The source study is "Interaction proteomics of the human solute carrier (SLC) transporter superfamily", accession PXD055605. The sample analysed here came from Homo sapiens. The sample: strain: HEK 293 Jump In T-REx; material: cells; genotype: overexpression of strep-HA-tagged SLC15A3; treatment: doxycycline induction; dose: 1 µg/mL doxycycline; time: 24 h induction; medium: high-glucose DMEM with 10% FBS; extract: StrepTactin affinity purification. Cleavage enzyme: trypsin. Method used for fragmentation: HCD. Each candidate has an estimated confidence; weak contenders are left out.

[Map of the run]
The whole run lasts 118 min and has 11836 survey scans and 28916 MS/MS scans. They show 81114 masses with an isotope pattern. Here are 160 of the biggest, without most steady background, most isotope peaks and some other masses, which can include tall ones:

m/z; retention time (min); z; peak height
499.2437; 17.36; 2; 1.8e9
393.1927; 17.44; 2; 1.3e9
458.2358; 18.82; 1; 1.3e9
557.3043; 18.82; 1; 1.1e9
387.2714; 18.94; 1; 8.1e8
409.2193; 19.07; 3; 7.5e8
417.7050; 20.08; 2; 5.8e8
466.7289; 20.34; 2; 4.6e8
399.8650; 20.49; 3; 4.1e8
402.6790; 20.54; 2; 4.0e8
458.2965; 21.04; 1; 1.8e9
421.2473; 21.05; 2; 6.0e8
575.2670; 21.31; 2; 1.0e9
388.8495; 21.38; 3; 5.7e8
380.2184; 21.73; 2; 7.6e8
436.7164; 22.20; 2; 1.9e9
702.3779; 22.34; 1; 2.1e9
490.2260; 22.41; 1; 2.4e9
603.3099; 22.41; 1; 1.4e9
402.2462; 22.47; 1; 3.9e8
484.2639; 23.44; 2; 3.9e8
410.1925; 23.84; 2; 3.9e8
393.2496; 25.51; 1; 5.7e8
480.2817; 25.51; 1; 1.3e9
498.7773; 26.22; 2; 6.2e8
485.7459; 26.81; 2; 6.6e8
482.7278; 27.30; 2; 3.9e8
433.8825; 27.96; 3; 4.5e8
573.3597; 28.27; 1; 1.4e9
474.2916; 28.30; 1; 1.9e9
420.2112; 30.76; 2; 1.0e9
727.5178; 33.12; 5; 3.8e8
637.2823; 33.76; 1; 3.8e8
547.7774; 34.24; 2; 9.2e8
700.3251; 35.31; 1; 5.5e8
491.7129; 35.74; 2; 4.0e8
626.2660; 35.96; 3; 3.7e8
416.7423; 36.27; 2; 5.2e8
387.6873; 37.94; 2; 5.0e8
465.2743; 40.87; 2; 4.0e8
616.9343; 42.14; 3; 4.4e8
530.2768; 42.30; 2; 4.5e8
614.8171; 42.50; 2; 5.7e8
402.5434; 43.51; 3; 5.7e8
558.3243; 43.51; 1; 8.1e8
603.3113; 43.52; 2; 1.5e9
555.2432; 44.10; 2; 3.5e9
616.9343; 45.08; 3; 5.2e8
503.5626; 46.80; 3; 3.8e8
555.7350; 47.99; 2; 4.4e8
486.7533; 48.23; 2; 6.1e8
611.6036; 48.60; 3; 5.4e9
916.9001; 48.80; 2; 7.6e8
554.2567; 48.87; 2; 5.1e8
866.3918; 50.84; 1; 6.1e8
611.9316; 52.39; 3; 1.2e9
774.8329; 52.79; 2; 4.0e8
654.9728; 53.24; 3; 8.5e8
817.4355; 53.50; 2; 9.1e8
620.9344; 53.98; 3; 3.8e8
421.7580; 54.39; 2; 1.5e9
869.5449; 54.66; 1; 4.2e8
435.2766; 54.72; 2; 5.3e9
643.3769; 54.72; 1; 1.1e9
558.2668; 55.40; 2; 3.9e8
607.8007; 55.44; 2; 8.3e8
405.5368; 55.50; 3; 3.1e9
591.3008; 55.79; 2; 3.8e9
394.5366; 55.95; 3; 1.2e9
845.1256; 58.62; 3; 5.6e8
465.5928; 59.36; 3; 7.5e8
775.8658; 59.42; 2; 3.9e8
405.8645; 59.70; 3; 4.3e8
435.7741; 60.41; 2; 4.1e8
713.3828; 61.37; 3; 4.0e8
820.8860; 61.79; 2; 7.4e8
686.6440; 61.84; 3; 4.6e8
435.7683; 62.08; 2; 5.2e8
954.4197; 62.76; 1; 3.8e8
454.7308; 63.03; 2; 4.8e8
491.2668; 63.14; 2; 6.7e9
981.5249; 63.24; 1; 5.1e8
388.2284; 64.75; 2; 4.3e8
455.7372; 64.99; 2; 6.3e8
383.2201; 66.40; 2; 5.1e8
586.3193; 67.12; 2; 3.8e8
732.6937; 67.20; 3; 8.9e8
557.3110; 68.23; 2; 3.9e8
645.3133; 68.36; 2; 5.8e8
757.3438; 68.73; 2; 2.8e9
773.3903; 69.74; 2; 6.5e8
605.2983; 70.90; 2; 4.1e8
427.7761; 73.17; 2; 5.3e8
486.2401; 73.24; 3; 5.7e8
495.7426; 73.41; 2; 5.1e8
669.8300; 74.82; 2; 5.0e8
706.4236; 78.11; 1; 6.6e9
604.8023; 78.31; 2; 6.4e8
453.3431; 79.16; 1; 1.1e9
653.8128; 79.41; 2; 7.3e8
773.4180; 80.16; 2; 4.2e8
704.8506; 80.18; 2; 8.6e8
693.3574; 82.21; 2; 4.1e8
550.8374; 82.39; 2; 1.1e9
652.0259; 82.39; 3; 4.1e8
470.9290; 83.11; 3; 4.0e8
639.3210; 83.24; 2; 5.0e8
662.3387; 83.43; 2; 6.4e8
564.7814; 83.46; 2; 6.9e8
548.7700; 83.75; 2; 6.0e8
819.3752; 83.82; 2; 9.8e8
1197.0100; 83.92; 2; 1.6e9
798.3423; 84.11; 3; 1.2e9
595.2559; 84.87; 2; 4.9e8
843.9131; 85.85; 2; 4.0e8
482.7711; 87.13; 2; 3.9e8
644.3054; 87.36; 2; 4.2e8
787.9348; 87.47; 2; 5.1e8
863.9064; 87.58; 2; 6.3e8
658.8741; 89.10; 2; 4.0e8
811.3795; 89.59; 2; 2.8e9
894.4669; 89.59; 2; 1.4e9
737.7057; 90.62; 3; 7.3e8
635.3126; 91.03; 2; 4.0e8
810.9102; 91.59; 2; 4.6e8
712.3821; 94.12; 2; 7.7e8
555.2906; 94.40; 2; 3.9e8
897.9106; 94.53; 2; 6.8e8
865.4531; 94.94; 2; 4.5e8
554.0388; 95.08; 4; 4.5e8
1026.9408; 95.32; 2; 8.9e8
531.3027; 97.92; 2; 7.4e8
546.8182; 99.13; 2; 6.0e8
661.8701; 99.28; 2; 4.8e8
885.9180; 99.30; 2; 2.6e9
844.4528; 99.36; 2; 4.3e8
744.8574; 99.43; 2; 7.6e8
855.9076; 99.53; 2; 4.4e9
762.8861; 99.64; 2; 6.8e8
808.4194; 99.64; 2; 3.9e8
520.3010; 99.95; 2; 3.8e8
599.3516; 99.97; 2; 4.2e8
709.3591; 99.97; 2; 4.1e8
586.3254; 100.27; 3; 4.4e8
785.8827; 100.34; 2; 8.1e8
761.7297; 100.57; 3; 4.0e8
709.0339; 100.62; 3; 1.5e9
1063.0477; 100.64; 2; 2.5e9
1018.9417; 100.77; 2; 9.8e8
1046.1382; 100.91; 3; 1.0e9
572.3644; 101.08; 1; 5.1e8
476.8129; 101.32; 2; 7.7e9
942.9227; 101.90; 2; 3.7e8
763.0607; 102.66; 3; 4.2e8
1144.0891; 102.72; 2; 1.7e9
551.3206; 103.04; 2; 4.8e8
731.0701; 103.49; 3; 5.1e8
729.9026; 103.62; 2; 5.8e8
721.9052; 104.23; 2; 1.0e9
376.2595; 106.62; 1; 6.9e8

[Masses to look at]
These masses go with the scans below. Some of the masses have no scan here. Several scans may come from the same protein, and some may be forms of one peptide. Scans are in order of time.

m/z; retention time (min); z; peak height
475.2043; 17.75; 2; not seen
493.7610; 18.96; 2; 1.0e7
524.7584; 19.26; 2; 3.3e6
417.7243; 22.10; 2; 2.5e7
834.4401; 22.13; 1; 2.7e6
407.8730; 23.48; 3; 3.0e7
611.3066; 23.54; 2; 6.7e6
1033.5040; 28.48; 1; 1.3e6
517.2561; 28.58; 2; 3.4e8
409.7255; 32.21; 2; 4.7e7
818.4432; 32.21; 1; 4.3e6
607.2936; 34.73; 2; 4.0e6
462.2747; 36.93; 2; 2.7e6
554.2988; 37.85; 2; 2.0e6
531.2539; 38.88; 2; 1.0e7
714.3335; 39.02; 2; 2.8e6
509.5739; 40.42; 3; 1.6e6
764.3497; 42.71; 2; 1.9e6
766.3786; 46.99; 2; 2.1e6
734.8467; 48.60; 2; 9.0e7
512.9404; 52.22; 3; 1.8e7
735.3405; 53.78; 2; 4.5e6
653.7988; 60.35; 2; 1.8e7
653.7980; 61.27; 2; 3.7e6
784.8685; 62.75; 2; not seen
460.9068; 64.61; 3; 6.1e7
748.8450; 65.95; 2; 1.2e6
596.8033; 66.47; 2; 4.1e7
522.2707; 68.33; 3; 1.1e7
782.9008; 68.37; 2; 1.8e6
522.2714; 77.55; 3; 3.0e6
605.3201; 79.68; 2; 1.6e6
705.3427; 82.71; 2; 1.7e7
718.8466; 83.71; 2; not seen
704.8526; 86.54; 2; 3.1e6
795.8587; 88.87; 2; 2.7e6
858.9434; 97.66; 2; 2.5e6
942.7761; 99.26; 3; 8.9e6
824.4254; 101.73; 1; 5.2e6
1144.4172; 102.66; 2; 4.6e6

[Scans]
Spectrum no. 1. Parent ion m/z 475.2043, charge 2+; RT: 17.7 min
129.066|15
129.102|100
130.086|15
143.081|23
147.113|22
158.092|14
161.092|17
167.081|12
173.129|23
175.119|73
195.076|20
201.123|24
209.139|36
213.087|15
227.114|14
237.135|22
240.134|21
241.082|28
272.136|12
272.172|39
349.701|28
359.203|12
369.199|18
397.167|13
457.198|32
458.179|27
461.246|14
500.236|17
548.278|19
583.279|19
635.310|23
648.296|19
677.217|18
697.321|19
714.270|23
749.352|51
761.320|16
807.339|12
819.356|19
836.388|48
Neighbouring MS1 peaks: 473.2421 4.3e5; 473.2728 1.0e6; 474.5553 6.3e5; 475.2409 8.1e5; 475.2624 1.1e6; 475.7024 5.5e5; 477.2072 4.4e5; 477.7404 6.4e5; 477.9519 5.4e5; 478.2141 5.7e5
Fragment ions:
y1-NH3: 158.092
a2: 161.092
y1: 175.119
y3: 369.199
y4: 500.236
y5-CH4SO: 583.279
y6-CH4SO: 697.321
y6: 761.320
Assignment: STNM[Oxidation]MGHR (0.95)
From: Translocation protein SEC62 (SEC62, Q99442)

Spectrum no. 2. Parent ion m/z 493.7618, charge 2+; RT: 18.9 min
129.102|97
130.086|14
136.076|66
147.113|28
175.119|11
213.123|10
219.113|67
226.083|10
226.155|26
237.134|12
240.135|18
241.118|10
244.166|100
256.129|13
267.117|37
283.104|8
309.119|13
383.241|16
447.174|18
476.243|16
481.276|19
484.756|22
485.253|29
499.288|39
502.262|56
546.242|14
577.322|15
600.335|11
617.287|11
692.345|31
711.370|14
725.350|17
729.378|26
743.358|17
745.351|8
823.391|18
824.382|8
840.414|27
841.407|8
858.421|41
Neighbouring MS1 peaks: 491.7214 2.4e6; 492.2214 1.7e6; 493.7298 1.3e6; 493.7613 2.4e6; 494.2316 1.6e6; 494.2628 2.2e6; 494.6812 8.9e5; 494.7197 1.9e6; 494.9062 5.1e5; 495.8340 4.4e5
Fragment ions:
y1-H2O: 129.102
y1-NH3: 130.086
y1: 147.113
y2-H2O: 226.155
b2-H2O: 240.135
b2-NH3: 241.118
y2: 244.166
int(TPG): 256.129
y5-H2O: 481.276
precursor-H2O(2+): 484.756
precursor-NH3(2+): 485.253
y5: 499.288
y6: 600.335
y7-H2O: 711.370
b7-H2O: 725.350
y7: 729.378
b7: 743.358
b8-NH3: 823.391
b8: 840.414
y8: 858.421
Assignment: KEETPGTPK (0.99)
From: Translocation protein SEC62 (SEC62, Q99442)

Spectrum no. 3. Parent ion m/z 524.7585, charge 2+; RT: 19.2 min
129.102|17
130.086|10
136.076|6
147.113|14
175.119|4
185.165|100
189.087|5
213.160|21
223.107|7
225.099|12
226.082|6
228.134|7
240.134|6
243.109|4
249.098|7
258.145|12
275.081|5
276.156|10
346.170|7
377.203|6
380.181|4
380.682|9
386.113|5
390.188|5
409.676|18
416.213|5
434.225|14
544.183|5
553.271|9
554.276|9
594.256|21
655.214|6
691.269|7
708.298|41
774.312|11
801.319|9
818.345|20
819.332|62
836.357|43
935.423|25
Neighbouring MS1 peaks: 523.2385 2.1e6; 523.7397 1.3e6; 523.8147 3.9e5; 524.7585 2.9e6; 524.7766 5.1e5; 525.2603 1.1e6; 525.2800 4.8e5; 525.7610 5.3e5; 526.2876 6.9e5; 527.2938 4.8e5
Fragment ions:
y1-H2O: 129.102
y1-NH3: 130.086
y1: 147.113
a2: 185.165
b2: 213.160
int(VQ): 228.134
int(QN): 243.109
y2-H2O: 258.145
int(NC[Carbamidomethyl]): 275.081
y2: 276.156
y3: 377.203
y7-H2O(2+): 409.676
y4-H2O: 416.213
y4: 434.225
y5: 594.256
y6-NH3: 691.269
y6: 708.298
y7-H2O: 818.345
y7-NH3: 819.332
y7: 836.357
y8: 935.423
Assignment: IVQNC[Carbamidomethyl]GTEK (0.99)
From: Metal transporter CNNM2 (CNNM2, Q9H8M5) (or a close relative)

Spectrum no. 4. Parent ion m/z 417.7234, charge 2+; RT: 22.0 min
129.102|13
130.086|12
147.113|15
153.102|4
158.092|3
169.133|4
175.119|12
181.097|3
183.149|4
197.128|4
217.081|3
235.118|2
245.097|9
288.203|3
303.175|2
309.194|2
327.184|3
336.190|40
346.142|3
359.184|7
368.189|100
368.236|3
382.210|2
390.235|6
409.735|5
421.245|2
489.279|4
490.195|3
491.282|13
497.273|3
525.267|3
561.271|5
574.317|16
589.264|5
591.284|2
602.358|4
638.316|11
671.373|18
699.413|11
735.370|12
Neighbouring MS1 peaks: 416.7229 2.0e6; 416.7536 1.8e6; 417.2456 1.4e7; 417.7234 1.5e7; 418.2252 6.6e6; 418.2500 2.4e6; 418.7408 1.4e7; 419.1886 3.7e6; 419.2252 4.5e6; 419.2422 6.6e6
Fragment ions:
y1-H2O: 129.102
y1-NH3: 130.086
y1: 147.113
a2: 169.133
b2: 197.128
int(PM[Oxidation]): 245.097
y7-CH4SO(2+): 336.190
int(PM[Oxidation]T): 346.142
y7-H2O(2+): 359.184
y7(2+): 368.189
y4: 390.235
int(PM[Oxidation]TSG): 490.195
y5: 491.282
b6-CH4SO: 525.267
a6: 561.271
y6-CH4SO: 574.317
b6: 589.264
y6: 638.316
y7-CH4SO: 671.373
y7: 735.370
Assignment: VPM[Oxidation]TSGVK (0.99)
From: Sarcoplasmic/endoplasmic reticulum calcium ATPase 2 (ATP2A2, P16615)

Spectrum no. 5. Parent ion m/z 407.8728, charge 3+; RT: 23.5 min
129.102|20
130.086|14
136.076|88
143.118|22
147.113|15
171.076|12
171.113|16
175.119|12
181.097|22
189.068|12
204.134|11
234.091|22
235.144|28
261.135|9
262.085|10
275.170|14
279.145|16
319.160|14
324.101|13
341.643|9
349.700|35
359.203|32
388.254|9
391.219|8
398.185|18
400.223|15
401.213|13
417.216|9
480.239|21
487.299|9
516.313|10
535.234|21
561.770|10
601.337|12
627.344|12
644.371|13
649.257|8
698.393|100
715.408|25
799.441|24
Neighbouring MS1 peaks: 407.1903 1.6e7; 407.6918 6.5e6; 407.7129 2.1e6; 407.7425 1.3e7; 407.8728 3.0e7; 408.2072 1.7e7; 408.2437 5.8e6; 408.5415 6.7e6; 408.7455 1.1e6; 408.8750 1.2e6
Fragment ions:
immonium Y: 136.076
y1: 175.119
int(C[Carbamidomethyl]T-CO): 234.091
a2: 235.144
int(C[Carbamidomethyl]T): 262.085
int(YC[Carbamidomethyl]): 324.101
y6(2+): 349.700
y3: 359.203
y7-H2O(2+): 391.219
y7(2+): 400.223
y8(2+): 480.239
y4: 487.299
y9(2+): 561.770
y5: 601.337
y6: 698.393
y7: 799.441
Assignment: VYC[Carbamidomethyl]TPNKPSR (0.99)
From: Sarcoplasmic/endoplasmic reticulum calcium ATPase 2 (ATP2A2, P16615)

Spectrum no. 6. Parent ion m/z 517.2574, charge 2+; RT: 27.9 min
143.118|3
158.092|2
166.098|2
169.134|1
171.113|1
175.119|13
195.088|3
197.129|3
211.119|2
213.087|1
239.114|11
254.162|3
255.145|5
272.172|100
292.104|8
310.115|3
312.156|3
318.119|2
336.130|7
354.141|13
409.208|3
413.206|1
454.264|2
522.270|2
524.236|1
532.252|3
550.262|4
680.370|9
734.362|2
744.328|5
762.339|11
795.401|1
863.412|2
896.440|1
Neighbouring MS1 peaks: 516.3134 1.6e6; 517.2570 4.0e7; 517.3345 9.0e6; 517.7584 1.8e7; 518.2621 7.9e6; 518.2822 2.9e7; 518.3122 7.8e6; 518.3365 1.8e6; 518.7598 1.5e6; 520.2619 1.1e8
Fragment ions:
y1-NH3: 158.092
int(PV-CO): 169.134
y1: 175.119
int(PV): 197.129
a2: 211.119
int(DP): 213.087
b2: 239.114
y2-H2O: 254.162
y2-NH3: 255.145
y2: 272.172
int(DPV): 312.156
b3-H2O: 336.130
b3: 354.141
int(DPVP): 409.208
int(TDPV): 413.206
a5: 522.270
b5-H2O: 532.252
b5: 550.262
y6: 680.370
b7-H2O: 744.328
b7: 762.339
y7: 795.401
y8: 896.440
Assignment: HTDPVPDPR (0.99)
From: Sarcoplasmic/endoplasmic reticulum calcium ATPase 2 (ATP2A2, P16615)

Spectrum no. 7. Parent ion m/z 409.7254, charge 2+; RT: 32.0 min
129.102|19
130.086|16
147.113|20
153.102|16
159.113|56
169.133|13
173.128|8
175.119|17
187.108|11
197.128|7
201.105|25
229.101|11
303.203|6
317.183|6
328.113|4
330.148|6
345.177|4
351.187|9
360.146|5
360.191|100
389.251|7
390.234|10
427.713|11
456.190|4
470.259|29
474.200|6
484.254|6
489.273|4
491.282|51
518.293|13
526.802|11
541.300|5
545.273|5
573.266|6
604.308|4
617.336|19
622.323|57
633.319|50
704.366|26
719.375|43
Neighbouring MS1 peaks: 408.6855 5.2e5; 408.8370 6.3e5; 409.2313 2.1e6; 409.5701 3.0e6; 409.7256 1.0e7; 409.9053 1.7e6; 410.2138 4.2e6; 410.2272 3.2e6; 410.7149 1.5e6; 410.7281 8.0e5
Relative to scan 4, this peptide measures about 16.00 Da lighter. The peaks in common include scan 4's b2, y1, y4 and y5. Shifted by that mass, divided by the ion's charge: scan 4's b6 to 573.266, y6 to 622.323, y7 to 719.375, y7(2+) to 360.191.
Fragment ions:
y1-H2O: 129.102
y1-NH3: 130.086
y1: 147.113
a2: 169.133
y4-NH3(2+): 187.108
b2: 197.128
int(PM-CO): 201.105
int(PM): 229.101
y3: 303.203
int(PMT): 330.148
int(TSGV): 345.177
y7-H2O(2+): 351.187
y7(2+): 360.191
y4: 390.234
int(PMTSG): 474.200
y5: 491.282
a6: 545.273
b6: 573.266
y6-H2O: 604.308
y6: 622.323
y7: 719.375
Assignment: VPMTSGVK (0.99)
From: Sarcoplasmic/endoplasmic reticulum calcium ATPase 2 (ATP2A2, P16615)

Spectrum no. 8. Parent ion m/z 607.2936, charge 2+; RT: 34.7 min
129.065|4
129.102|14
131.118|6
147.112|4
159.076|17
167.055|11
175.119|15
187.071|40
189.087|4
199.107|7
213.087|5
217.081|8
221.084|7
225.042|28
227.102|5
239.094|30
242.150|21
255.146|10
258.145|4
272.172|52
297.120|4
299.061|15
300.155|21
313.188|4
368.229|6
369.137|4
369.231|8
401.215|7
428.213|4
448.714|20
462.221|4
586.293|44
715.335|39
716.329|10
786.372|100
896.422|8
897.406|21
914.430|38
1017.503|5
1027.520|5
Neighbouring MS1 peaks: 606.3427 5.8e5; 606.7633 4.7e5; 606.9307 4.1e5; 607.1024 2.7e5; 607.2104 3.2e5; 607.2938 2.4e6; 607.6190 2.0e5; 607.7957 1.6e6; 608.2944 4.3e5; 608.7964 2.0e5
Fragment ions:
a2: 159.076
y1: 175.119
b2: 187.071
int(EP-CO): 199.107
int(EP): 227.102
int(LQ): 242.150
y2-NH3: 255.146
y2: 272.172
b3: 300.155
int(ALQ): 313.188
y3: 401.215
b4: 428.213
y8-H2O(2+): 448.714
y5: 586.293
y6: 715.335
y7: 786.372
y8-H2O: 896.422
y8-NH3: 897.406
y8: 914.430
y9: 1027.520
Assignment: DALQAEGQEPR (0.99)
From: Phospholipid-transporting ATPase ABCA3 (ABCA3, Q99758)

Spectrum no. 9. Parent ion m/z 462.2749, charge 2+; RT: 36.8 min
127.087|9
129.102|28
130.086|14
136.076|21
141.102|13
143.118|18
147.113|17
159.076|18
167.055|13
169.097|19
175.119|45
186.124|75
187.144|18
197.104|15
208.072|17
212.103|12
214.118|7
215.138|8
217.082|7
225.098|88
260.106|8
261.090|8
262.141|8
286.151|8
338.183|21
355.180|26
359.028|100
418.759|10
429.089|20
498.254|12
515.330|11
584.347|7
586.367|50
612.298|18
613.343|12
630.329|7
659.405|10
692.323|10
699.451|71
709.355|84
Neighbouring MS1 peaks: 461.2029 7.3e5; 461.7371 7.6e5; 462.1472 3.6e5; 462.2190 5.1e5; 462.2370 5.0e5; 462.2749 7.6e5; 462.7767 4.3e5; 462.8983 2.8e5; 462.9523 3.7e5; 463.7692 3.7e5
Fragment ions:
y1: 175.119
a2: 197.104
b2: 225.098
y2-NH3: 286.151
b3: 338.183
y7(2+): 418.759
y4: 515.330
y5: 586.367
y6: 699.451
Assignment: SHLAIVQR (0.99)
From: Metal transporter CNNM2 (CNNM2, Q9H8M5) (or a close relative)

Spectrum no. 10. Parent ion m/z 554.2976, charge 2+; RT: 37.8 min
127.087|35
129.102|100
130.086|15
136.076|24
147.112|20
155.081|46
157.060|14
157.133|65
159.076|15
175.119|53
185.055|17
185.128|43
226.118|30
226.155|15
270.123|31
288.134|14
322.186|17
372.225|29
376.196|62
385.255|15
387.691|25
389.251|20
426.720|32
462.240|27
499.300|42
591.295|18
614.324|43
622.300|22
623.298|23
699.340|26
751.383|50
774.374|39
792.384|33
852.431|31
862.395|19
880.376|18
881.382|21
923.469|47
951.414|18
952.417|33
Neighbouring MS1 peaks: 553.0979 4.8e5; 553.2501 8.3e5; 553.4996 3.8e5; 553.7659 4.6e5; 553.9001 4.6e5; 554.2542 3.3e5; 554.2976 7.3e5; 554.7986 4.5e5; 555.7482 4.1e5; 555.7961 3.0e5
Fragment ions:
a2: 157.133
y1: 175.119
b2: 185.128
y6(2+): 376.196
y3: 385.255
y7(2+): 426.720
y8(2+): 462.240
y4: 499.300
b6-H2O: 591.295
y5: 614.324
y6: 751.383
y7: 852.431
y8: 923.469
Assignment: ALATHDNPLR (0.99)
From: Sarcoplasmic/endoplasmic reticulum calcium ATPase 2 (ATP2A2, P16615)

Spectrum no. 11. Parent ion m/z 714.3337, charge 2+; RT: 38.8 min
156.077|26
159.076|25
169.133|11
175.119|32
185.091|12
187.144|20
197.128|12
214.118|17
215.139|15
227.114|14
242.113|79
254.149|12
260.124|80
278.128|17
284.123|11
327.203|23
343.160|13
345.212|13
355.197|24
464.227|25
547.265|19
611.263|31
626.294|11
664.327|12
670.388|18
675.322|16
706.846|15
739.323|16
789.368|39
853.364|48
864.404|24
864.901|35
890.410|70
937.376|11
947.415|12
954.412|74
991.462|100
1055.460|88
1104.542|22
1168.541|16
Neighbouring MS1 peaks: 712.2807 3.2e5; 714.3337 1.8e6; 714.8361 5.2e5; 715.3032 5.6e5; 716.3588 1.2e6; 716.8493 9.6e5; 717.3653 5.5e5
Fragment ions:
b2: 159.076
y1: 175.119
int(TL-CO): 187.144
int(TL-H2O): 197.128
int(TL): 215.139
b3-H2O: 242.113
b3: 260.124
y2: 278.128
b4-H2O: 355.197
y4: 464.227
y5-CH4SO: 547.265
y5: 611.263
y11-H2O(2+): 626.294
y6-CH4SO: 675.322
y6: 739.323
y7-CH4SO: 789.368
y7: 853.364
y8-CH4SO: 890.410
b9-NH3: 947.415
y8: 954.412
y9-CH4SO: 991.462
y9: 1055.460
y10-CH4SO: 1104.542
y10: 1168.541
Assignment: TGTLTTNQM[Oxidation]SVCR (0.99)
From: Sarcoplasmic/endoplasmic reticulum calcium ATPase 2 (ATP2A2, P16615) (or a close relative)

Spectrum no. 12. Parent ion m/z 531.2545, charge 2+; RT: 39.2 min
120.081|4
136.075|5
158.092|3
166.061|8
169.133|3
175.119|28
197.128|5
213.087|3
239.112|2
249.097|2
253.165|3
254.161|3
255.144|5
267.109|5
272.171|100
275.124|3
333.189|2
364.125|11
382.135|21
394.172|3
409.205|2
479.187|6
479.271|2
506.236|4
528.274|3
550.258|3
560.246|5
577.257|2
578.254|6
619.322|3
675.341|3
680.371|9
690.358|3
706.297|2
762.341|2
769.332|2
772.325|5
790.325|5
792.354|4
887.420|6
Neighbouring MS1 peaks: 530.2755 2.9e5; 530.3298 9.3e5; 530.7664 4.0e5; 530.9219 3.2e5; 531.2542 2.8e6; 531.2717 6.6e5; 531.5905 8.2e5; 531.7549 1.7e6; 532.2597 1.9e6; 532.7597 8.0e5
Compared with scan 6, the neutral mass is about 27.99 Da heavier. Shared peaks include scan 6's y1, y2 and y6. Moved by the same mass: that scan's b2 to 267.109, b3 to 382.135, b5 to 578.254.
Fragment ions:
y1-NH3: 158.092
b1: 166.061
int(PV-CO): 169.133
y1: 175.119
int(PV): 197.128
int(DP): 213.087
a2: 239.112
b2-H2O: 249.097
y2-H2O: 254.161
y2-NH3: 255.144
b2: 267.109
y2: 272.171
b3-H2O: 364.125
b3: 382.135
int(DPVP): 409.205
b4: 479.187
a5: 550.258
b5-H2O: 560.246
b5: 578.254
y6: 680.371
b7-H2O: 772.325
Assignment: [Formyl]-HTDPVPDPR (0.70); else HT[Formyl]DPVPDPR (0.20)
The site of the modification is ambiguous.
From: Sarcoplasmic/endoplasmic reticulum calcium ATPase 2 (ATP2A2, P16615)

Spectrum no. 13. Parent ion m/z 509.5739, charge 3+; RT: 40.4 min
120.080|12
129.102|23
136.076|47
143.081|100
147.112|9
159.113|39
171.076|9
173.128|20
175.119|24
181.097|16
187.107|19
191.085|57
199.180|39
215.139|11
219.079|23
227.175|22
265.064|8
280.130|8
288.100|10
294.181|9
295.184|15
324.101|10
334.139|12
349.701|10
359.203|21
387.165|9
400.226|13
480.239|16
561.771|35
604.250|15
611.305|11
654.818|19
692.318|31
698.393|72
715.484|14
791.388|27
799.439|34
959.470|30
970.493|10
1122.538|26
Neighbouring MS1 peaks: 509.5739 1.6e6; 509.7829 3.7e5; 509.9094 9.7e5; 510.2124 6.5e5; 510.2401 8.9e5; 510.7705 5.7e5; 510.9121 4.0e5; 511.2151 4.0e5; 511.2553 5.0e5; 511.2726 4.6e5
Against scan 5, this peptide measures about 305.10 Da heavier. Recurring here: that scan's y1, y3, y6, y6(2+), y7, y7(2+), y8(2+) and y9(2+).
Fragment ions:
immonium Y: 136.076
int(SV-CO): 159.113
y1: 175.119
int(SV): 187.107
a2: 191.085
b2: 219.079
b3-H2O: 288.100
int(YC[Carbamidomethyl]): 324.101
y6(2+): 349.701
y3: 359.203
b4-H2O: 387.165
y7(2+): 400.226
y8(2+): 480.239
y9(2+): 561.771
y10(2+): 611.305
y11(2+): 654.818
y6: 698.393
y7: 799.439
y8: 959.470
y9: 1122.538
Assignment: SMSVYC[Carbamidomethyl]TPNKPSR (0.99)
From: Sarcoplasmic/endoplasmic reticulum calcium ATPase 2 (ATP2A2, P16615)

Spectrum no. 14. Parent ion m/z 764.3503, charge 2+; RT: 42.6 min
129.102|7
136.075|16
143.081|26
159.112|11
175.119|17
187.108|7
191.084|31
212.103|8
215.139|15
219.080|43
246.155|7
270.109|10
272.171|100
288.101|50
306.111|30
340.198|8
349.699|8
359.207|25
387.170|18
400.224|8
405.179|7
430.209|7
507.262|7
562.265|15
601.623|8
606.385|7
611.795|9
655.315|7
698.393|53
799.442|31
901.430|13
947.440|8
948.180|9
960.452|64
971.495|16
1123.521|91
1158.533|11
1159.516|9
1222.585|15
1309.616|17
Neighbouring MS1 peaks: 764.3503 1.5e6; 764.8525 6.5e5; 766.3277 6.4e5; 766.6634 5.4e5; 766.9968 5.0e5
Fragment ions: none made
Assignment: no peptide assigned

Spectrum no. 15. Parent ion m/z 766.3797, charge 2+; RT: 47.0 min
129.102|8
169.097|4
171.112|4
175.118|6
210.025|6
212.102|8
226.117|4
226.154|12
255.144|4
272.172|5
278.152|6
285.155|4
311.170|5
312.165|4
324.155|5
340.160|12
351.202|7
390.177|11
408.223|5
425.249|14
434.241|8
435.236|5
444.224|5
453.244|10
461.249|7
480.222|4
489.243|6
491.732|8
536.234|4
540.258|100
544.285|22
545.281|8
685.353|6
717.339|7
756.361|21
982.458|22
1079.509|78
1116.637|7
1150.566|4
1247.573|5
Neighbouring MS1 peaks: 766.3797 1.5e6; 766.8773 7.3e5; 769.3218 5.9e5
Fragment ions:
int(PA): 169.097
b2: 171.112
y1: 175.118
int(GGP): 212.102
int(PQ): 226.117
b4: 285.155
int(PPE): 324.155
a6: 425.249
b6-H2O: 435.236
b6: 453.244
y9(2+): 491.732
int(PPEPD): 536.234
y10(2+): 540.258
y5: 544.285
y7: 756.361
y9: 982.458
y10: 1079.509
Assignment: GLGGPAPPEPDSGPQR (0.98)
From: Metal transporter CNNM2 (CNNM2, Q9H8M5)

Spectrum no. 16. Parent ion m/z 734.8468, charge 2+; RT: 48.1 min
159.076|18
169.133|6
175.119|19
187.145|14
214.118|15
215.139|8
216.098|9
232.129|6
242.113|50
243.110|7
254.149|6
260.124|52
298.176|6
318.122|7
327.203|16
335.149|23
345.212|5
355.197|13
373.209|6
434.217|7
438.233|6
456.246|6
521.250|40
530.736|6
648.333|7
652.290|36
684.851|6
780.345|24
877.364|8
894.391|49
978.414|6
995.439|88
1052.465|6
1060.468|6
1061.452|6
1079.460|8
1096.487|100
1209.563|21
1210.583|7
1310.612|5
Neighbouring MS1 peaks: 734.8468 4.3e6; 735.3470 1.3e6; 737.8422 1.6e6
Compared with scan 11, this peptide measures about 41.03 Da heavier. Recurring here: scan 11's b2, b3 and y1. Shifted by that mass: scan 11's y5 to 652.290, y6 to 780.345, y7 to 894.391, y8 to 995.439, y9 to 1096.487.
Fragment ions:
b2: 159.076
y1: 175.119
int(TL-CO): 187.145
int(TL): 215.139
int(TN): 216.098
a3: 232.129
b3-H2O: 242.113
int(NQ): 243.110
b3: 260.124
y2-NH3: 318.122
y2: 335.149
a4: 345.212
b4-H2O: 355.197
b4: 373.209
y3: 434.217
b5-H2O: 456.246
y4: 521.250
y5: 652.290
y6: 780.345
y7-NH3: 877.364
y7: 894.391
y8-NH3: 978.414
y8: 995.439
y9-NH3: 1079.460
y9: 1096.487
y10: 1209.563
y11: 1310.612
Assignment: TGTLTTNQMSVC[Carbamidomethyl]R (0.99)
From: Sarcoplasmic/endoplasmic reticulum calcium ATPase 2 (ATP2A2, P16615) (or a close relative)

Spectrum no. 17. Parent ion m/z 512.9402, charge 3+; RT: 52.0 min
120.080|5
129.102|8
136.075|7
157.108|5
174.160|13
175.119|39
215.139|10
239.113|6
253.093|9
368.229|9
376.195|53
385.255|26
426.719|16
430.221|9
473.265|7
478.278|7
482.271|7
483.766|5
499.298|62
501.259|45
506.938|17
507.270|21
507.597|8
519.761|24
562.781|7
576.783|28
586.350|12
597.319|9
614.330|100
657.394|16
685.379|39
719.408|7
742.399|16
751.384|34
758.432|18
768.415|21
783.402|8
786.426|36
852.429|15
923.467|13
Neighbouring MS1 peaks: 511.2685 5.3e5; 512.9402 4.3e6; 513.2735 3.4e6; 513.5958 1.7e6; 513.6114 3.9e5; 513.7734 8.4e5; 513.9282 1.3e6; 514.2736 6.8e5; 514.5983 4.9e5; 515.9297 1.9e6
Against scan 10, this peptide measures about 429.22 Da heavier. Recurring here: that scan's y3, y4, y5, y6, y6(2+), y7, y7(2+) and y8.
Fragment ions:
y1-H2O: 157.108
y1: 175.119
int(TH): 239.113
int(HD): 253.093
y3-NH3: 368.229
y6(2+): 376.195
y3: 385.255
y7(2+): 426.719
b3: 430.221
a4: 473.265
y4-NH3: 482.271
y4: 499.298
b4: 501.259
precursor-H2O(3+): 506.938
precursor-H2O(3+) M+1: 507.270
b9(2+): 519.761
b10(2+): 576.783
b5-NH3: 597.319
y5: 614.330
b6: 685.379
y6: 751.384
a7: 758.432
b7-H2O: 768.415
b7: 786.426
y7: 852.429
y8: 923.467
Assignment: RC[Carbamidomethyl]LALATHDNPLR (0.99)
From: Sarcoplasmic/endoplasmic reticulum calcium ATPase 2 (ATP2A2, P16615)

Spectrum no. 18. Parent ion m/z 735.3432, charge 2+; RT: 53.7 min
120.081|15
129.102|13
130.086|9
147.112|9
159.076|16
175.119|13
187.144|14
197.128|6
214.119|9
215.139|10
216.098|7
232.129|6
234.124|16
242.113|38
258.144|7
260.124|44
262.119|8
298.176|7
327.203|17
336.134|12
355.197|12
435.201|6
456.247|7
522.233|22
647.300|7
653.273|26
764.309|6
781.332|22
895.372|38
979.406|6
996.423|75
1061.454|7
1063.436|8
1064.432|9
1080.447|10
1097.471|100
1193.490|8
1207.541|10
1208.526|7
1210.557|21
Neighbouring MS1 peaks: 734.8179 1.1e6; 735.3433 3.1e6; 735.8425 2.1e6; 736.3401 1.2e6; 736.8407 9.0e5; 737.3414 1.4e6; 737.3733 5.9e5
Fragment ions: none made
Assignment: no confident match

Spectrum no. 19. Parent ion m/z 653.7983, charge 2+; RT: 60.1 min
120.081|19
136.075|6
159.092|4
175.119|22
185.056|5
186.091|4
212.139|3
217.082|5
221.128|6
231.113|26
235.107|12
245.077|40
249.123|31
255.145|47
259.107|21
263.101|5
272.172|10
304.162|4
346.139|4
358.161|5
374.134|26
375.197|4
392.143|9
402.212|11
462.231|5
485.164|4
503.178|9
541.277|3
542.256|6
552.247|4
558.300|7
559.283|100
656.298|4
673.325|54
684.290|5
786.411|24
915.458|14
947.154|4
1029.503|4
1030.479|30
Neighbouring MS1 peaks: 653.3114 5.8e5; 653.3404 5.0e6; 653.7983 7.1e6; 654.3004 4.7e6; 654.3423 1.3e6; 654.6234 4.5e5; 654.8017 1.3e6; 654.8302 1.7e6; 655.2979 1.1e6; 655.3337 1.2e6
Fragment ions:
immonium F: 120.081
y1: 175.119
int(DE-CO): 217.082
int(FD-CO): 235.107
int(DE): 245.077
a2: 249.123
b2-H2O: 259.107
int(FD): 263.101
y2: 304.162
int(DEL): 358.161
b3-H2O: 374.134
y3: 375.197
b3: 392.143
y4: 462.231
b4-H2O: 503.178
y5-H2O: 541.277
y5-NH3: 542.256
y5: 559.283
y6-NH3: 656.298
y6: 673.325
y7: 786.411
y8: 915.458
y9: 1030.479
Assignment: EFDELNPSAQ[Deamidated]R (0.99)
From: Sarcoplasmic/endoplasmic reticulum calcium ATPase 2 (ATP2A2, P16615)

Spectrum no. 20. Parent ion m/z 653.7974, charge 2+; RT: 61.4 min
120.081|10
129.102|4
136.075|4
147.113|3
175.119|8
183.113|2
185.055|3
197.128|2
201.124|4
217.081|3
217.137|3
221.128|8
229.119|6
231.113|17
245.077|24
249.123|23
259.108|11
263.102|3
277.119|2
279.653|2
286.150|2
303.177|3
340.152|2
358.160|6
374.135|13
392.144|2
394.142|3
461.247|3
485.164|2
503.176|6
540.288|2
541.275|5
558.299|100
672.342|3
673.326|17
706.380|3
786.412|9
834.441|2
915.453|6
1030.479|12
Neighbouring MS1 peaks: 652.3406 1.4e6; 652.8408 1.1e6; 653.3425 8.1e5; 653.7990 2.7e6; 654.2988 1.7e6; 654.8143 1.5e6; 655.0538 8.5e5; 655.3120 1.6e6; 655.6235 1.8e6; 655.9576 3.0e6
The same precursor as scan 19. A modification may sit on another residue here, which would move the fragments between the two sites. The peaks in common include scan 19's b3, y1, y6, y7, y8 and y9.
Fragment ions:
immonium F: 120.081
y1: 175.119
int(LN[Deamidated]-CO): 201.124
int(DE-CO): 217.081
int(LN[Deamidated]): 229.119
int(DE): 245.077
a2: 249.123
b2-H2O: 259.108
int(FD): 263.102
b2: 277.119
y5(2+): 279.653
y2-NH3: 286.150
y2: 303.177
int(DEL-H2O): 340.152
int(DEL): 358.160
b3-H2O: 374.135
b3: 392.144
y4: 461.247
b4-H2O: 503.176
y5-H2O: 540.288
y5-NH3: 541.275
y5: 558.299
y6: 673.326
y7: 786.412
y8: 915.453
y9: 1030.479
Assignment: EFDELN[Deamidated]PSAQR (0.99)
From: Sarcoplasmic/endoplasmic reticulum calcium ATPase 2 (ATP2A2, P16615)

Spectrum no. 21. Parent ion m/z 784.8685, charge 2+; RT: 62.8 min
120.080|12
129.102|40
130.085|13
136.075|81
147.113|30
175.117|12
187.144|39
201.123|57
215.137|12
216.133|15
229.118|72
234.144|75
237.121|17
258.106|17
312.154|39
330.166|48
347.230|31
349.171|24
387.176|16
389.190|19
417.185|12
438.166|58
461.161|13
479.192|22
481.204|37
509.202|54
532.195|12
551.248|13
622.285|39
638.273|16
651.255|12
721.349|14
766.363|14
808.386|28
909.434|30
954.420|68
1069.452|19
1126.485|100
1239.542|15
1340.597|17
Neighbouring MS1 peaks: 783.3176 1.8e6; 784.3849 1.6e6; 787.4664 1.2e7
Fragment ions:
y1-H2O: 129.102
y1-NH3: 130.085
y1: 147.113
int(TL-CO): 187.144
a2: 201.123
int(TL): 215.137
b2: 229.118
b3-H2O: 312.154
b3: 330.166
y3: 349.171
y4: 509.202
y5: 622.285
y6: 721.349
y7: 808.386
y8: 909.434
y10: 1126.485
Assignment: VETLGC[Carbamidomethyl]TSVIC[Carbamidomethyl]SDK (0.98)
From: Sarcoplasmic/endoplasmic reticulum calcium ATPase 2 (ATP2A2, P16615) (or a close relative)

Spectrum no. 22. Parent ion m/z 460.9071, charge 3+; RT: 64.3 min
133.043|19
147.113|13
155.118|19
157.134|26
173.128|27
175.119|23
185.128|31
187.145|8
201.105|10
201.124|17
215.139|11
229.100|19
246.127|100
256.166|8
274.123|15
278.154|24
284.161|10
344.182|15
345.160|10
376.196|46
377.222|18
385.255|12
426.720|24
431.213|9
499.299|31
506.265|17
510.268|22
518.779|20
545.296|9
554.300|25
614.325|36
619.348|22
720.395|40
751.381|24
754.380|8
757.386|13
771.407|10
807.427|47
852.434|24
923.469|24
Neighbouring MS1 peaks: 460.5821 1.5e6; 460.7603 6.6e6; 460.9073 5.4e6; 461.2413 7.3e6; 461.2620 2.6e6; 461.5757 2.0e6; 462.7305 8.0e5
Relative to scan 17, this peptide measures about 156.10 Da lighter. The peaks in common include scan 17's y3, y4, y5, y6, y6(2+), y7, y7(2+) and y8. Moved by the same mass: that scan's b3 to 274.123 (b2 here), b4 to 345.160 (b3 here).
Fragment ions:
a1: 133.043
int(LA-CO): 157.134
y1: 175.119
int(LA): 185.128
a2: 246.127
int(ALA): 256.166
b2: 274.123
b3: 345.160
y6(2+): 376.196
y3: 385.255
y7(2+): 426.720
y4: 499.299
y9-NH3(2+): 510.268
y9(2+): 518.779
y10-H2O(2+): 545.296
y10(2+): 554.300
y5: 614.325
y6: 751.381
y7: 852.434
y8: 923.469
Assignment: C[Carbamidomethyl]LALATHDNPLR (0.99)
From: Sarcoplasmic/endoplasmic reticulum calcium ATPase 2 (ATP2A2, P16615)

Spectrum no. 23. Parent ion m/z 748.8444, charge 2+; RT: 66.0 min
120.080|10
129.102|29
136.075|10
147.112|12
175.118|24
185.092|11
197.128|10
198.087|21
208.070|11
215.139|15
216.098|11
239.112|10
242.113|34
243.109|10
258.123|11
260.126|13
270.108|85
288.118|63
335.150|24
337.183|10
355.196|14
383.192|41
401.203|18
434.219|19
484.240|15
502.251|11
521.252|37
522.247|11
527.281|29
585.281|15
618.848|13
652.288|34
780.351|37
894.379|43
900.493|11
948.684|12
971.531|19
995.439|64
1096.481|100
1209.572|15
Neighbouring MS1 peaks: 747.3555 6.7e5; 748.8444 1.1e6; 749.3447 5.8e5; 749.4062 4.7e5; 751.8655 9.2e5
Against scan 16, the neutral mass is about 28.00 Da heavier. The peaks in common include that scan's y3, y4, y5, y6, y7, y8, y9 and y10. Moved by the same mass: scan 16's b3 to 288.118, b4 to 401.203.
Fragment ions:
y1: 175.118
int(TL-H2O): 197.128
int(TN-H2O): 198.087
int(TL): 215.139
int(TN): 216.098
int(NQ): 243.109
a3: 260.126
b3-H2O: 270.108
b3: 288.118
y2: 335.150
b4-H2O: 383.192
b4: 401.203
y3: 434.219
b5-H2O: 484.240
b5: 502.251
y4: 521.252
b6-H2O: 585.281
y5: 652.288
y6: 780.351
y7: 894.379
y8: 995.439
y9: 1096.481
y10: 1209.572
Assignment: [Formyl]-TGTLTTNQMSVC[Carbamidomethyl]R (0.60); else TGT[Formyl]LTTNQMSVC[Carbamidomethyl]R (0.15); else T[Formyl]GTLTTNQMSVC[Carbamidomethyl]R (0.15)
The site of the modification is ambiguous.
From: Sarcoplasmic/endoplasmic reticulum calcium ATPase 2 (ATP2A2, P16615) (or a close relative)

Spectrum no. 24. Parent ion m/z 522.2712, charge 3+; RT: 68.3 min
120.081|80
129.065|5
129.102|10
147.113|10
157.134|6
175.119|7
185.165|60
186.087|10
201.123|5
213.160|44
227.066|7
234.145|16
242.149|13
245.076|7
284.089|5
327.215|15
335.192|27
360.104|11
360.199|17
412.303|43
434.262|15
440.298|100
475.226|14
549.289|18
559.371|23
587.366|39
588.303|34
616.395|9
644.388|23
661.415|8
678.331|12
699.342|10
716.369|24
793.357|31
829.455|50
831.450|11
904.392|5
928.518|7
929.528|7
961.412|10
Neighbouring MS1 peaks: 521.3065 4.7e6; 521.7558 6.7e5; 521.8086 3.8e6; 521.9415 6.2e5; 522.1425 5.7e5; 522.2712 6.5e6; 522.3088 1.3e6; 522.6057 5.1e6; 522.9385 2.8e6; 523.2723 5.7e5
Fragment ions:
immonium F: 120.081
y1-H2O: 129.102
y1: 147.113
int(GQ): 186.087
int(VT): 201.123
int(DE-H2O): 227.066
y2: 234.145
int(DE): 245.076
b3: 327.215
y3: 335.192
int(DED): 360.104
a4: 412.303
y4: 434.262
b4: 440.298
y5: 549.289
a5: 559.371
b5: 587.366
a6: 616.395
b6: 644.388
y6: 678.331
y7: 793.357
y8-NH3: 904.392
y9-NH3: 961.412
Assignment: RIGIFGQDEDVTSK (0.99)
From: Sarcoplasmic/endoplasmic reticulum calcium ATPase 2 (ATP2A2, P16615)
Likely co-fragmented peptide: IVLQIDNAR (2+), giving y1 175.119, b2 213.160, y3 360.199, y4 475.226, y6 716.369, y7 829.455, y8 928.518

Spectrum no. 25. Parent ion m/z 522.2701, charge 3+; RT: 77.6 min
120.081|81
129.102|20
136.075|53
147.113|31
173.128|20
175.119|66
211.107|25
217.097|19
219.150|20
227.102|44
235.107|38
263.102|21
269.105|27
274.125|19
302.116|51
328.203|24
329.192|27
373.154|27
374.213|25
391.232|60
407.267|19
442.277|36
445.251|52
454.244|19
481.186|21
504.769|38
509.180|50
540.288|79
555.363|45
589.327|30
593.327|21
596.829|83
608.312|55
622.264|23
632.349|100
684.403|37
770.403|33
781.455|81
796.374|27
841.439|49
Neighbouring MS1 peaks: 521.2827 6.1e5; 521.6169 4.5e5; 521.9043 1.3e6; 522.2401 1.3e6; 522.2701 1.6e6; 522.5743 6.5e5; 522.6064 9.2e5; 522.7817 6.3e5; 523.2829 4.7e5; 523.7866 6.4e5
Fragment ions:
y1: 175.119
a2: 274.125
b2: 302.116
y5(2+): 328.203
b3: 373.154
y7(2+): 454.244
y8(2+): 504.769
y9(2+): 540.288
y10(2+): 596.829
y11(2+): 632.349
Assignment: [Formyl]-C[Carbamidomethyl]LALATHDNPLRR (0.85)
From: Sarcoplasmic/endoplasmic reticulum calcium ATPase 2 (ATP2A2, P16615)

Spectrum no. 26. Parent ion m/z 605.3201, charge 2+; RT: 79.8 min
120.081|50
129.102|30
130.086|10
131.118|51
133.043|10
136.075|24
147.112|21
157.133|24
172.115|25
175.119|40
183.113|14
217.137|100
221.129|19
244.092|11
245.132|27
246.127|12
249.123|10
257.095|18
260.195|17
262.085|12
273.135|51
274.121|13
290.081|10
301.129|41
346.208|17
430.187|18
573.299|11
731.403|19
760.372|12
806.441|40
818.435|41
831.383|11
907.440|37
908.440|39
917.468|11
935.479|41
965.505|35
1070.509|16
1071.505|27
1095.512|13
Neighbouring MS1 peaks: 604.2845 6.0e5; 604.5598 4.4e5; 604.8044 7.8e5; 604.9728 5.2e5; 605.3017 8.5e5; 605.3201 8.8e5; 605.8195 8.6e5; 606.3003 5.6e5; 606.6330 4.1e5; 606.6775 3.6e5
Fragment ions:
immonium F: 120.081
y1-H2O: 129.102
y1-NH3: 130.086
y1: 147.112
a2: 217.137
b2: 245.132
y4: 346.208
y8: 731.403
y9: 818.435
y10: 965.505
Assignment: MLFSGTNIAAGK (0.99)
From: Sarcoplasmic/endoplasmic reticulum calcium ATPase 2 (ATP2A2, P16615) (or a close relative)

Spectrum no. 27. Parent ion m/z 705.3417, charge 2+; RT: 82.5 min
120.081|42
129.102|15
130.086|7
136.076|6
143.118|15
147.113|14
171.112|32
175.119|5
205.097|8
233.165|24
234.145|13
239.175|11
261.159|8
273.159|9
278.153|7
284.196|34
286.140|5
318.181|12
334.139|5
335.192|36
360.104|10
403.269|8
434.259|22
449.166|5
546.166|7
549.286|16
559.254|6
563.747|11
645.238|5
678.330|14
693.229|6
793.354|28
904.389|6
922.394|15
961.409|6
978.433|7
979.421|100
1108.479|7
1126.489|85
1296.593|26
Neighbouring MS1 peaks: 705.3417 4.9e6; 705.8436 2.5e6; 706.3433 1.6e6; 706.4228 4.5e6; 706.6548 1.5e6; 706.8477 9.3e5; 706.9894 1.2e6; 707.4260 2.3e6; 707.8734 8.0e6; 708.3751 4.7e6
Relative to scan 24, the neutral mass is about 155.12 Da lighter. The peaks in common include that scan's y1, y2, y3, y4, y5, y6 and y7.
Fragment ions:
immonium F: 120.081
y1-H2O: 129.102
y1-NH3: 130.086
a2: 143.118
y1: 147.113
b2: 171.112
int(FG): 205.097
int(IF-CO): 233.165
y2: 234.145
int(IF): 261.159
b3: 284.196
int(GIF): 318.181
int(FGQ[Deamidated]): 334.139
y3: 335.192
int(DED): 360.104
y4: 434.259
int(FGQ[Deamidated]D): 449.166
y5: 549.286
y10(2+): 563.747
y6: 678.330
y7: 793.354
y8-H2O: 904.389
y8: 922.394
y9-H2O: 961.409
y9: 979.421
y10-H2O: 1108.479
y10: 1126.489
y12: 1296.593
Assignment: IGIFGQ[Deamidated]DEDVTSK (0.99)
From: Sarcoplasmic/endoplasmic reticulum calcium ATPase 2 (ATP2A2, P16615)

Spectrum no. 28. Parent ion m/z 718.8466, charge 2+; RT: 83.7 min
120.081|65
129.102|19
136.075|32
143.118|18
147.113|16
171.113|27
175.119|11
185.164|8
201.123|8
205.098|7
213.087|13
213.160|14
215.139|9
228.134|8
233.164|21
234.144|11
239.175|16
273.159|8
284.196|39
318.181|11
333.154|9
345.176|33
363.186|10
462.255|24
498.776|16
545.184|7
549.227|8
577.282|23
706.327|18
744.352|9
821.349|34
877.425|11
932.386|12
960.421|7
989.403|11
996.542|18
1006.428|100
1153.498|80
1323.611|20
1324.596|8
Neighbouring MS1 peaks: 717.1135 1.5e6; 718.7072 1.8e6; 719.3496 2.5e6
Against scan 27, this peptide measures about 27.01 Da heavier. Recurring here: that scan's b2, b3, y1 and y2. Moved by the same mass: that scan's y9 to 1006.428, y10 to 1153.498, y12 to 1323.611.
Fragment ions:
immonium F: 120.081
y1-H2O: 129.102
a2: 143.118
y1: 147.113
b2: 171.113
int(FG): 205.098
y2: 234.144
b3: 284.196
int(GIF): 318.181
int(FGQ): 333.154
y3-H2O: 345.176
y3: 363.186
y4: 462.255
y5: 577.282
y6: 706.327
y7: 821.349
y8-NH3: 932.386
y9-NH3: 989.403
y9: 1006.428
y10: 1153.498
y12: 1323.611
Assignment: IGIFGQDEDVT[Formyl]SK (0.85)
From: Sarcoplasmic/endoplasmic reticulum calcium ATPase 2 (ATP2A2, P16615)

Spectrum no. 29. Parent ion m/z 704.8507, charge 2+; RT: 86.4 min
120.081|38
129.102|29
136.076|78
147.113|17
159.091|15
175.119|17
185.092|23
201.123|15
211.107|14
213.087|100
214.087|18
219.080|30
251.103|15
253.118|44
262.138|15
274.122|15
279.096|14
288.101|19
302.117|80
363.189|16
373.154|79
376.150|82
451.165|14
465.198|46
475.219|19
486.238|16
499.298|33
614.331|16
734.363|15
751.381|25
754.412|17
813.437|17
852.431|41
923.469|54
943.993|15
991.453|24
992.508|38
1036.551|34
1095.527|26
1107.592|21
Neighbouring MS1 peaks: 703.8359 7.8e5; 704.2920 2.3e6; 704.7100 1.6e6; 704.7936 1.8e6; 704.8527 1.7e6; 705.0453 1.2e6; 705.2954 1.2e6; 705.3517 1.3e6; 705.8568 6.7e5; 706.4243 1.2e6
Relative to scan 22, the neutral mass is about 27.99 Da heavier. Recurring here: that scan's y1, y4, y5, y6, y7 and y8. Shifted by that mass: that scan's b2 to 302.117, b3 to 373.154.
Fragment ions:
y1: 175.119
a2: 274.122
b2: 302.117
b3: 373.154
b4: 486.238
y4: 499.298
y5: 614.331
y6-NH3: 734.363
y6: 751.381
y7: 852.431
y8: 923.469
y9: 1036.551
y10: 1107.592
Assignment: [Formyl]-C[Carbamidomethyl]LALATHDNPLR (0.80)
From: Sarcoplasmic/endoplasmic reticulum calcium ATPase 2 (ATP2A2, P16615), if the peptide is right

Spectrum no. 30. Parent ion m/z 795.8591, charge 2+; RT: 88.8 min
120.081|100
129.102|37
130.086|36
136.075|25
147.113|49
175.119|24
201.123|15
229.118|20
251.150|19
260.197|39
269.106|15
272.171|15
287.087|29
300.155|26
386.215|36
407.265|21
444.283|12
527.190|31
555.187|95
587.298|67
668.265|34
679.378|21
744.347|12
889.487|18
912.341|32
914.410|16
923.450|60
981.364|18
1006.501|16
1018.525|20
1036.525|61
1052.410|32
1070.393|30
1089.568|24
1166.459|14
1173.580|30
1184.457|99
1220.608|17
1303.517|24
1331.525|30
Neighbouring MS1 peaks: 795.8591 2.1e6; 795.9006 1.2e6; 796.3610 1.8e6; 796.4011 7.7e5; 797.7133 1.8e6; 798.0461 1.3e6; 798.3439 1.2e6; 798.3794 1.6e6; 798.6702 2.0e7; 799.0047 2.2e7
Fragment ions:
immonium F: 120.081
y1-H2O: 129.102
y1-NH3: 130.086
y1: 147.113
int(HL): 251.150
y2: 260.197
int(MH): 269.106
b2: 287.087
y3: 407.265
a4: 527.190
b4: 555.187
y10(2+): 587.298
b5: 668.265
y6: 679.378
b7: 912.341
y8: 923.450
b8-H2O: 981.364
y9-H2O: 1018.525
y9: 1036.525
y10: 1173.580
b10: 1184.457
a11: 1303.517
b11: 1331.525
Assignment: [Formyl]-EEMHLEDSANFIK (0.85)
From: Sarcoplasmic/endoplasmic reticulum calcium ATPase 2 (ATP2A2, P16615)

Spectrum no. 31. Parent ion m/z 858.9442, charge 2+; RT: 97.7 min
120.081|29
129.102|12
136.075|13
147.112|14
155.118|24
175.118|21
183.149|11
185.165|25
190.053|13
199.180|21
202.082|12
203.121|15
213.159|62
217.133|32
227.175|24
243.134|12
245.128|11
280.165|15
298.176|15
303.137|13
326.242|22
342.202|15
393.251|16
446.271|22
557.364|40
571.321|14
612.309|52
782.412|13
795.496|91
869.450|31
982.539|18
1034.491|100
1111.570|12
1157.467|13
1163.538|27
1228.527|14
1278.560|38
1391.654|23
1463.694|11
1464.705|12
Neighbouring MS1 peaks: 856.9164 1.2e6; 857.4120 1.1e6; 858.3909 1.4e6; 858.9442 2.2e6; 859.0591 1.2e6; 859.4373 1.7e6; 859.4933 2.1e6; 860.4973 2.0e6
Fragment ions:
y1: 175.118
a2: 185.165
b2: 213.159
b3: 326.242
int(ILD): 342.202
y4: 446.271
y10: 1034.491
y11: 1163.538
y12: 1278.560
y13: 1391.654
Assignment: VLILDEPTSGMDAISR (0.90)
From: Phospholipid-transporting ATPase ABCA3 (ABCA3, Q99758)

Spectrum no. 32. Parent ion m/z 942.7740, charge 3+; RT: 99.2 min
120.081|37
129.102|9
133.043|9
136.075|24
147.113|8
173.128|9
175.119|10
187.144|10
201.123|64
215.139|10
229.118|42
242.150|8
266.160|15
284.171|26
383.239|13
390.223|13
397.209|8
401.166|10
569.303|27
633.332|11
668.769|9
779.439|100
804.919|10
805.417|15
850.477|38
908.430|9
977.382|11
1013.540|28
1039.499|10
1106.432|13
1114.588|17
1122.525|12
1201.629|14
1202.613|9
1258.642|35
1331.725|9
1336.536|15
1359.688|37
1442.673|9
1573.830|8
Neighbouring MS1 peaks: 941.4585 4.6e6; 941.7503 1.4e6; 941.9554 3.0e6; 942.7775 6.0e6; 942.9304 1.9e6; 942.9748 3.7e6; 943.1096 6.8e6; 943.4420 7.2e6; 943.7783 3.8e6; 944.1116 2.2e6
Fragment ions:
immonium F: 120.081
y1-H2O: 129.102
immonium C(cam): 133.043
immonium Y: 136.075
y1: 147.113
int(TI-CO): 187.144
a2: 201.123
int(TI): 215.139
b2: 229.118
y2-H2O: 266.160
y2: 284.171
y3: 383.239
y7(2+): 390.223
int(PIGE): 397.209
b4: 401.166
y5: 569.303
int(PIGEVH): 633.332
y7: 779.439
y8: 850.477
b9: 977.382
y9: 1013.540
b10: 1106.432
y10: 1114.588
y11: 1201.629
y12: 1258.642
b12-H2O: 1336.536
y13: 1359.688
y15: 1573.830
Assignment: VEGDTC[Carbamidomethyl]SLN[Deamidated]EFTITGSTYAPIGEVHK (0.90)
From: Sarcoplasmic/endoplasmic reticulum calcium ATPase 2 (ATP2A2, P16615)

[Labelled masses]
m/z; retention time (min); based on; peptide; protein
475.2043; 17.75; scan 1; STNM[Oxidation]MGHR; SEC62
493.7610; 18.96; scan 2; KEETPGTPK; SEC62
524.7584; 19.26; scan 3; IVQNC[Carbamidomethyl]GTEK; CNNM2 (or a close relative)
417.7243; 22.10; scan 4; VPM[Oxidation]TSGVK; ATP2A2
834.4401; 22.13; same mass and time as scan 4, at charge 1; VPM[Oxidation]TSGVK; ATP2A2
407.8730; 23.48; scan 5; VYC[Carbamidomethyl]TPNKPSR; ATP2A2
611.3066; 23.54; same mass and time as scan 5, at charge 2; VYC[Carbamidomethyl]TPNKPSR; ATP2A2
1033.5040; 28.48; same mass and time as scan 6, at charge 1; HTDPVPDPR; ATP2A2
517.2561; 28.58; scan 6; HTDPVPDPR; ATP2A2
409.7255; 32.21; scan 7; VPMTSGVK; ATP2A2
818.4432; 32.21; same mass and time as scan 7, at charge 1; VPMTSGVK; ATP2A2
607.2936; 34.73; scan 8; DALQAEGQEPR; ABCA3
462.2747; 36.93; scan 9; SHLAIVQR; CNNM2 (or a close relative)
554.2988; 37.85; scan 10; ALATHDNPLR; ATP2A2
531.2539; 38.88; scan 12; [Formyl]-HTDPVPDPR (site uncertain); ATP2A2
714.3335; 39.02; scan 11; TGTLTTNQM[Oxidation]SVCR; ATP2A2 (or a close relative)
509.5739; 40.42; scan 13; SMSVYC[Carbamidomethyl]TPNKPSR; ATP2A2
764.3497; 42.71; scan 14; unlabelled; -
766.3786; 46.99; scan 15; GLGGPAPPEPDSGPQR; CNNM2
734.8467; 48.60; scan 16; TGTLTTNQMSVC[Carbamidomethyl]R; ATP2A2 (or a close relative)
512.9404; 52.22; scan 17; RC[Carbamidomethyl]LALATHDNPLR; ATP2A2
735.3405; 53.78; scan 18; unlabelled; -
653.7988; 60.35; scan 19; EFDELNPSAQ[Deamidated]R; ATP2A2
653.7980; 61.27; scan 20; EFDELN[Deamidated]PSAQR; ATP2A2
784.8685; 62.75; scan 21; VETLGC[Carbamidomethyl]TSVIC[Carbamidomethyl]SDK; ATP2A2 (or a close relative)
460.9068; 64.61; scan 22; C[Carbamidomethyl]LALATHDNPLR; ATP2A2
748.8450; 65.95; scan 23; [Formyl]-TGTLTTNQMSVC[Carbamidomethyl]R (site uncertain); ATP2A2 (or a close relative)
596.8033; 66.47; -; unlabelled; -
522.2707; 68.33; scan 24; RIGIFGQDEDVTSK; ATP2A2
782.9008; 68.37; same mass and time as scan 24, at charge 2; RIGIFGQDEDVTSK; ATP2A2
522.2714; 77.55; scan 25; [Formyl]-C[Carbamidomethyl]LALATHDNPLRR; ATP2A2
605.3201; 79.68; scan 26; MLFSGTNIAAGK; ATP2A2 (or a close relative)
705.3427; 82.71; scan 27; IGIFGQ[Deamidated]DEDVTSK; ATP2A2
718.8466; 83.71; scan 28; IGIFGQDEDVT[Formyl]SK; ATP2A2
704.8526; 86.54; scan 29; [Formyl]-C[Carbamidomethyl]LALATHDNPLR (uncertain); ATP2A2, if the peptide is right
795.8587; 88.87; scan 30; [Formyl]-EEMHLEDSANFIK; ATP2A2
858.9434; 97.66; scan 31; VLILDEPTSGMDAISR; ABCA3
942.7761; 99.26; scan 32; VEGDTC[Carbamidomethyl]SLN[Deamidated]EFTITGSTYAPIGEVHK; ATP2A2
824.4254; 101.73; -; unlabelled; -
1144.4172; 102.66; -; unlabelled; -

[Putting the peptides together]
- Scans 1 and 2: 2 peptides of Translocation protein SEC62 (SEC62, Q99442). These scans cover residues 36-43 and 152-160 of its 399 residues.
- Scans 3, 9 and 15: 3 peptides of Metal transporter CNNM2 (CNNM2, Q9H8M5). These scans cover residues 134-149, 289-297 and 543-550 of its 875 residues. 2 of the peptides could also come from a close relative.
- Scans 4, 5, 6, 7, 10, 11, 12, 13, 16, 17, 19, 20, 21, 22, 23, 24, 25, 26, 27, 28, 30 and 32: 16 peptides of Sarcoplasmic/endoplasmic reticulum calcium ATPase 2 (ATP2A2, P16615). These scans cover residues 190-198, 207-218, 339-365, 372-397, 493-505, 534-541, 559-585, 637-650 and 656-666 of its 1042 residues. 3 of the peptides could also come from a close relative. Scan 29 may belong here too.
- Scans 8 and 31: 2 peptides of Phospholipid-transporting ATPase ABCA3 (ABCA3, Q99758). These scans cover residues 685-700 and 988-998 of its 1704 residues.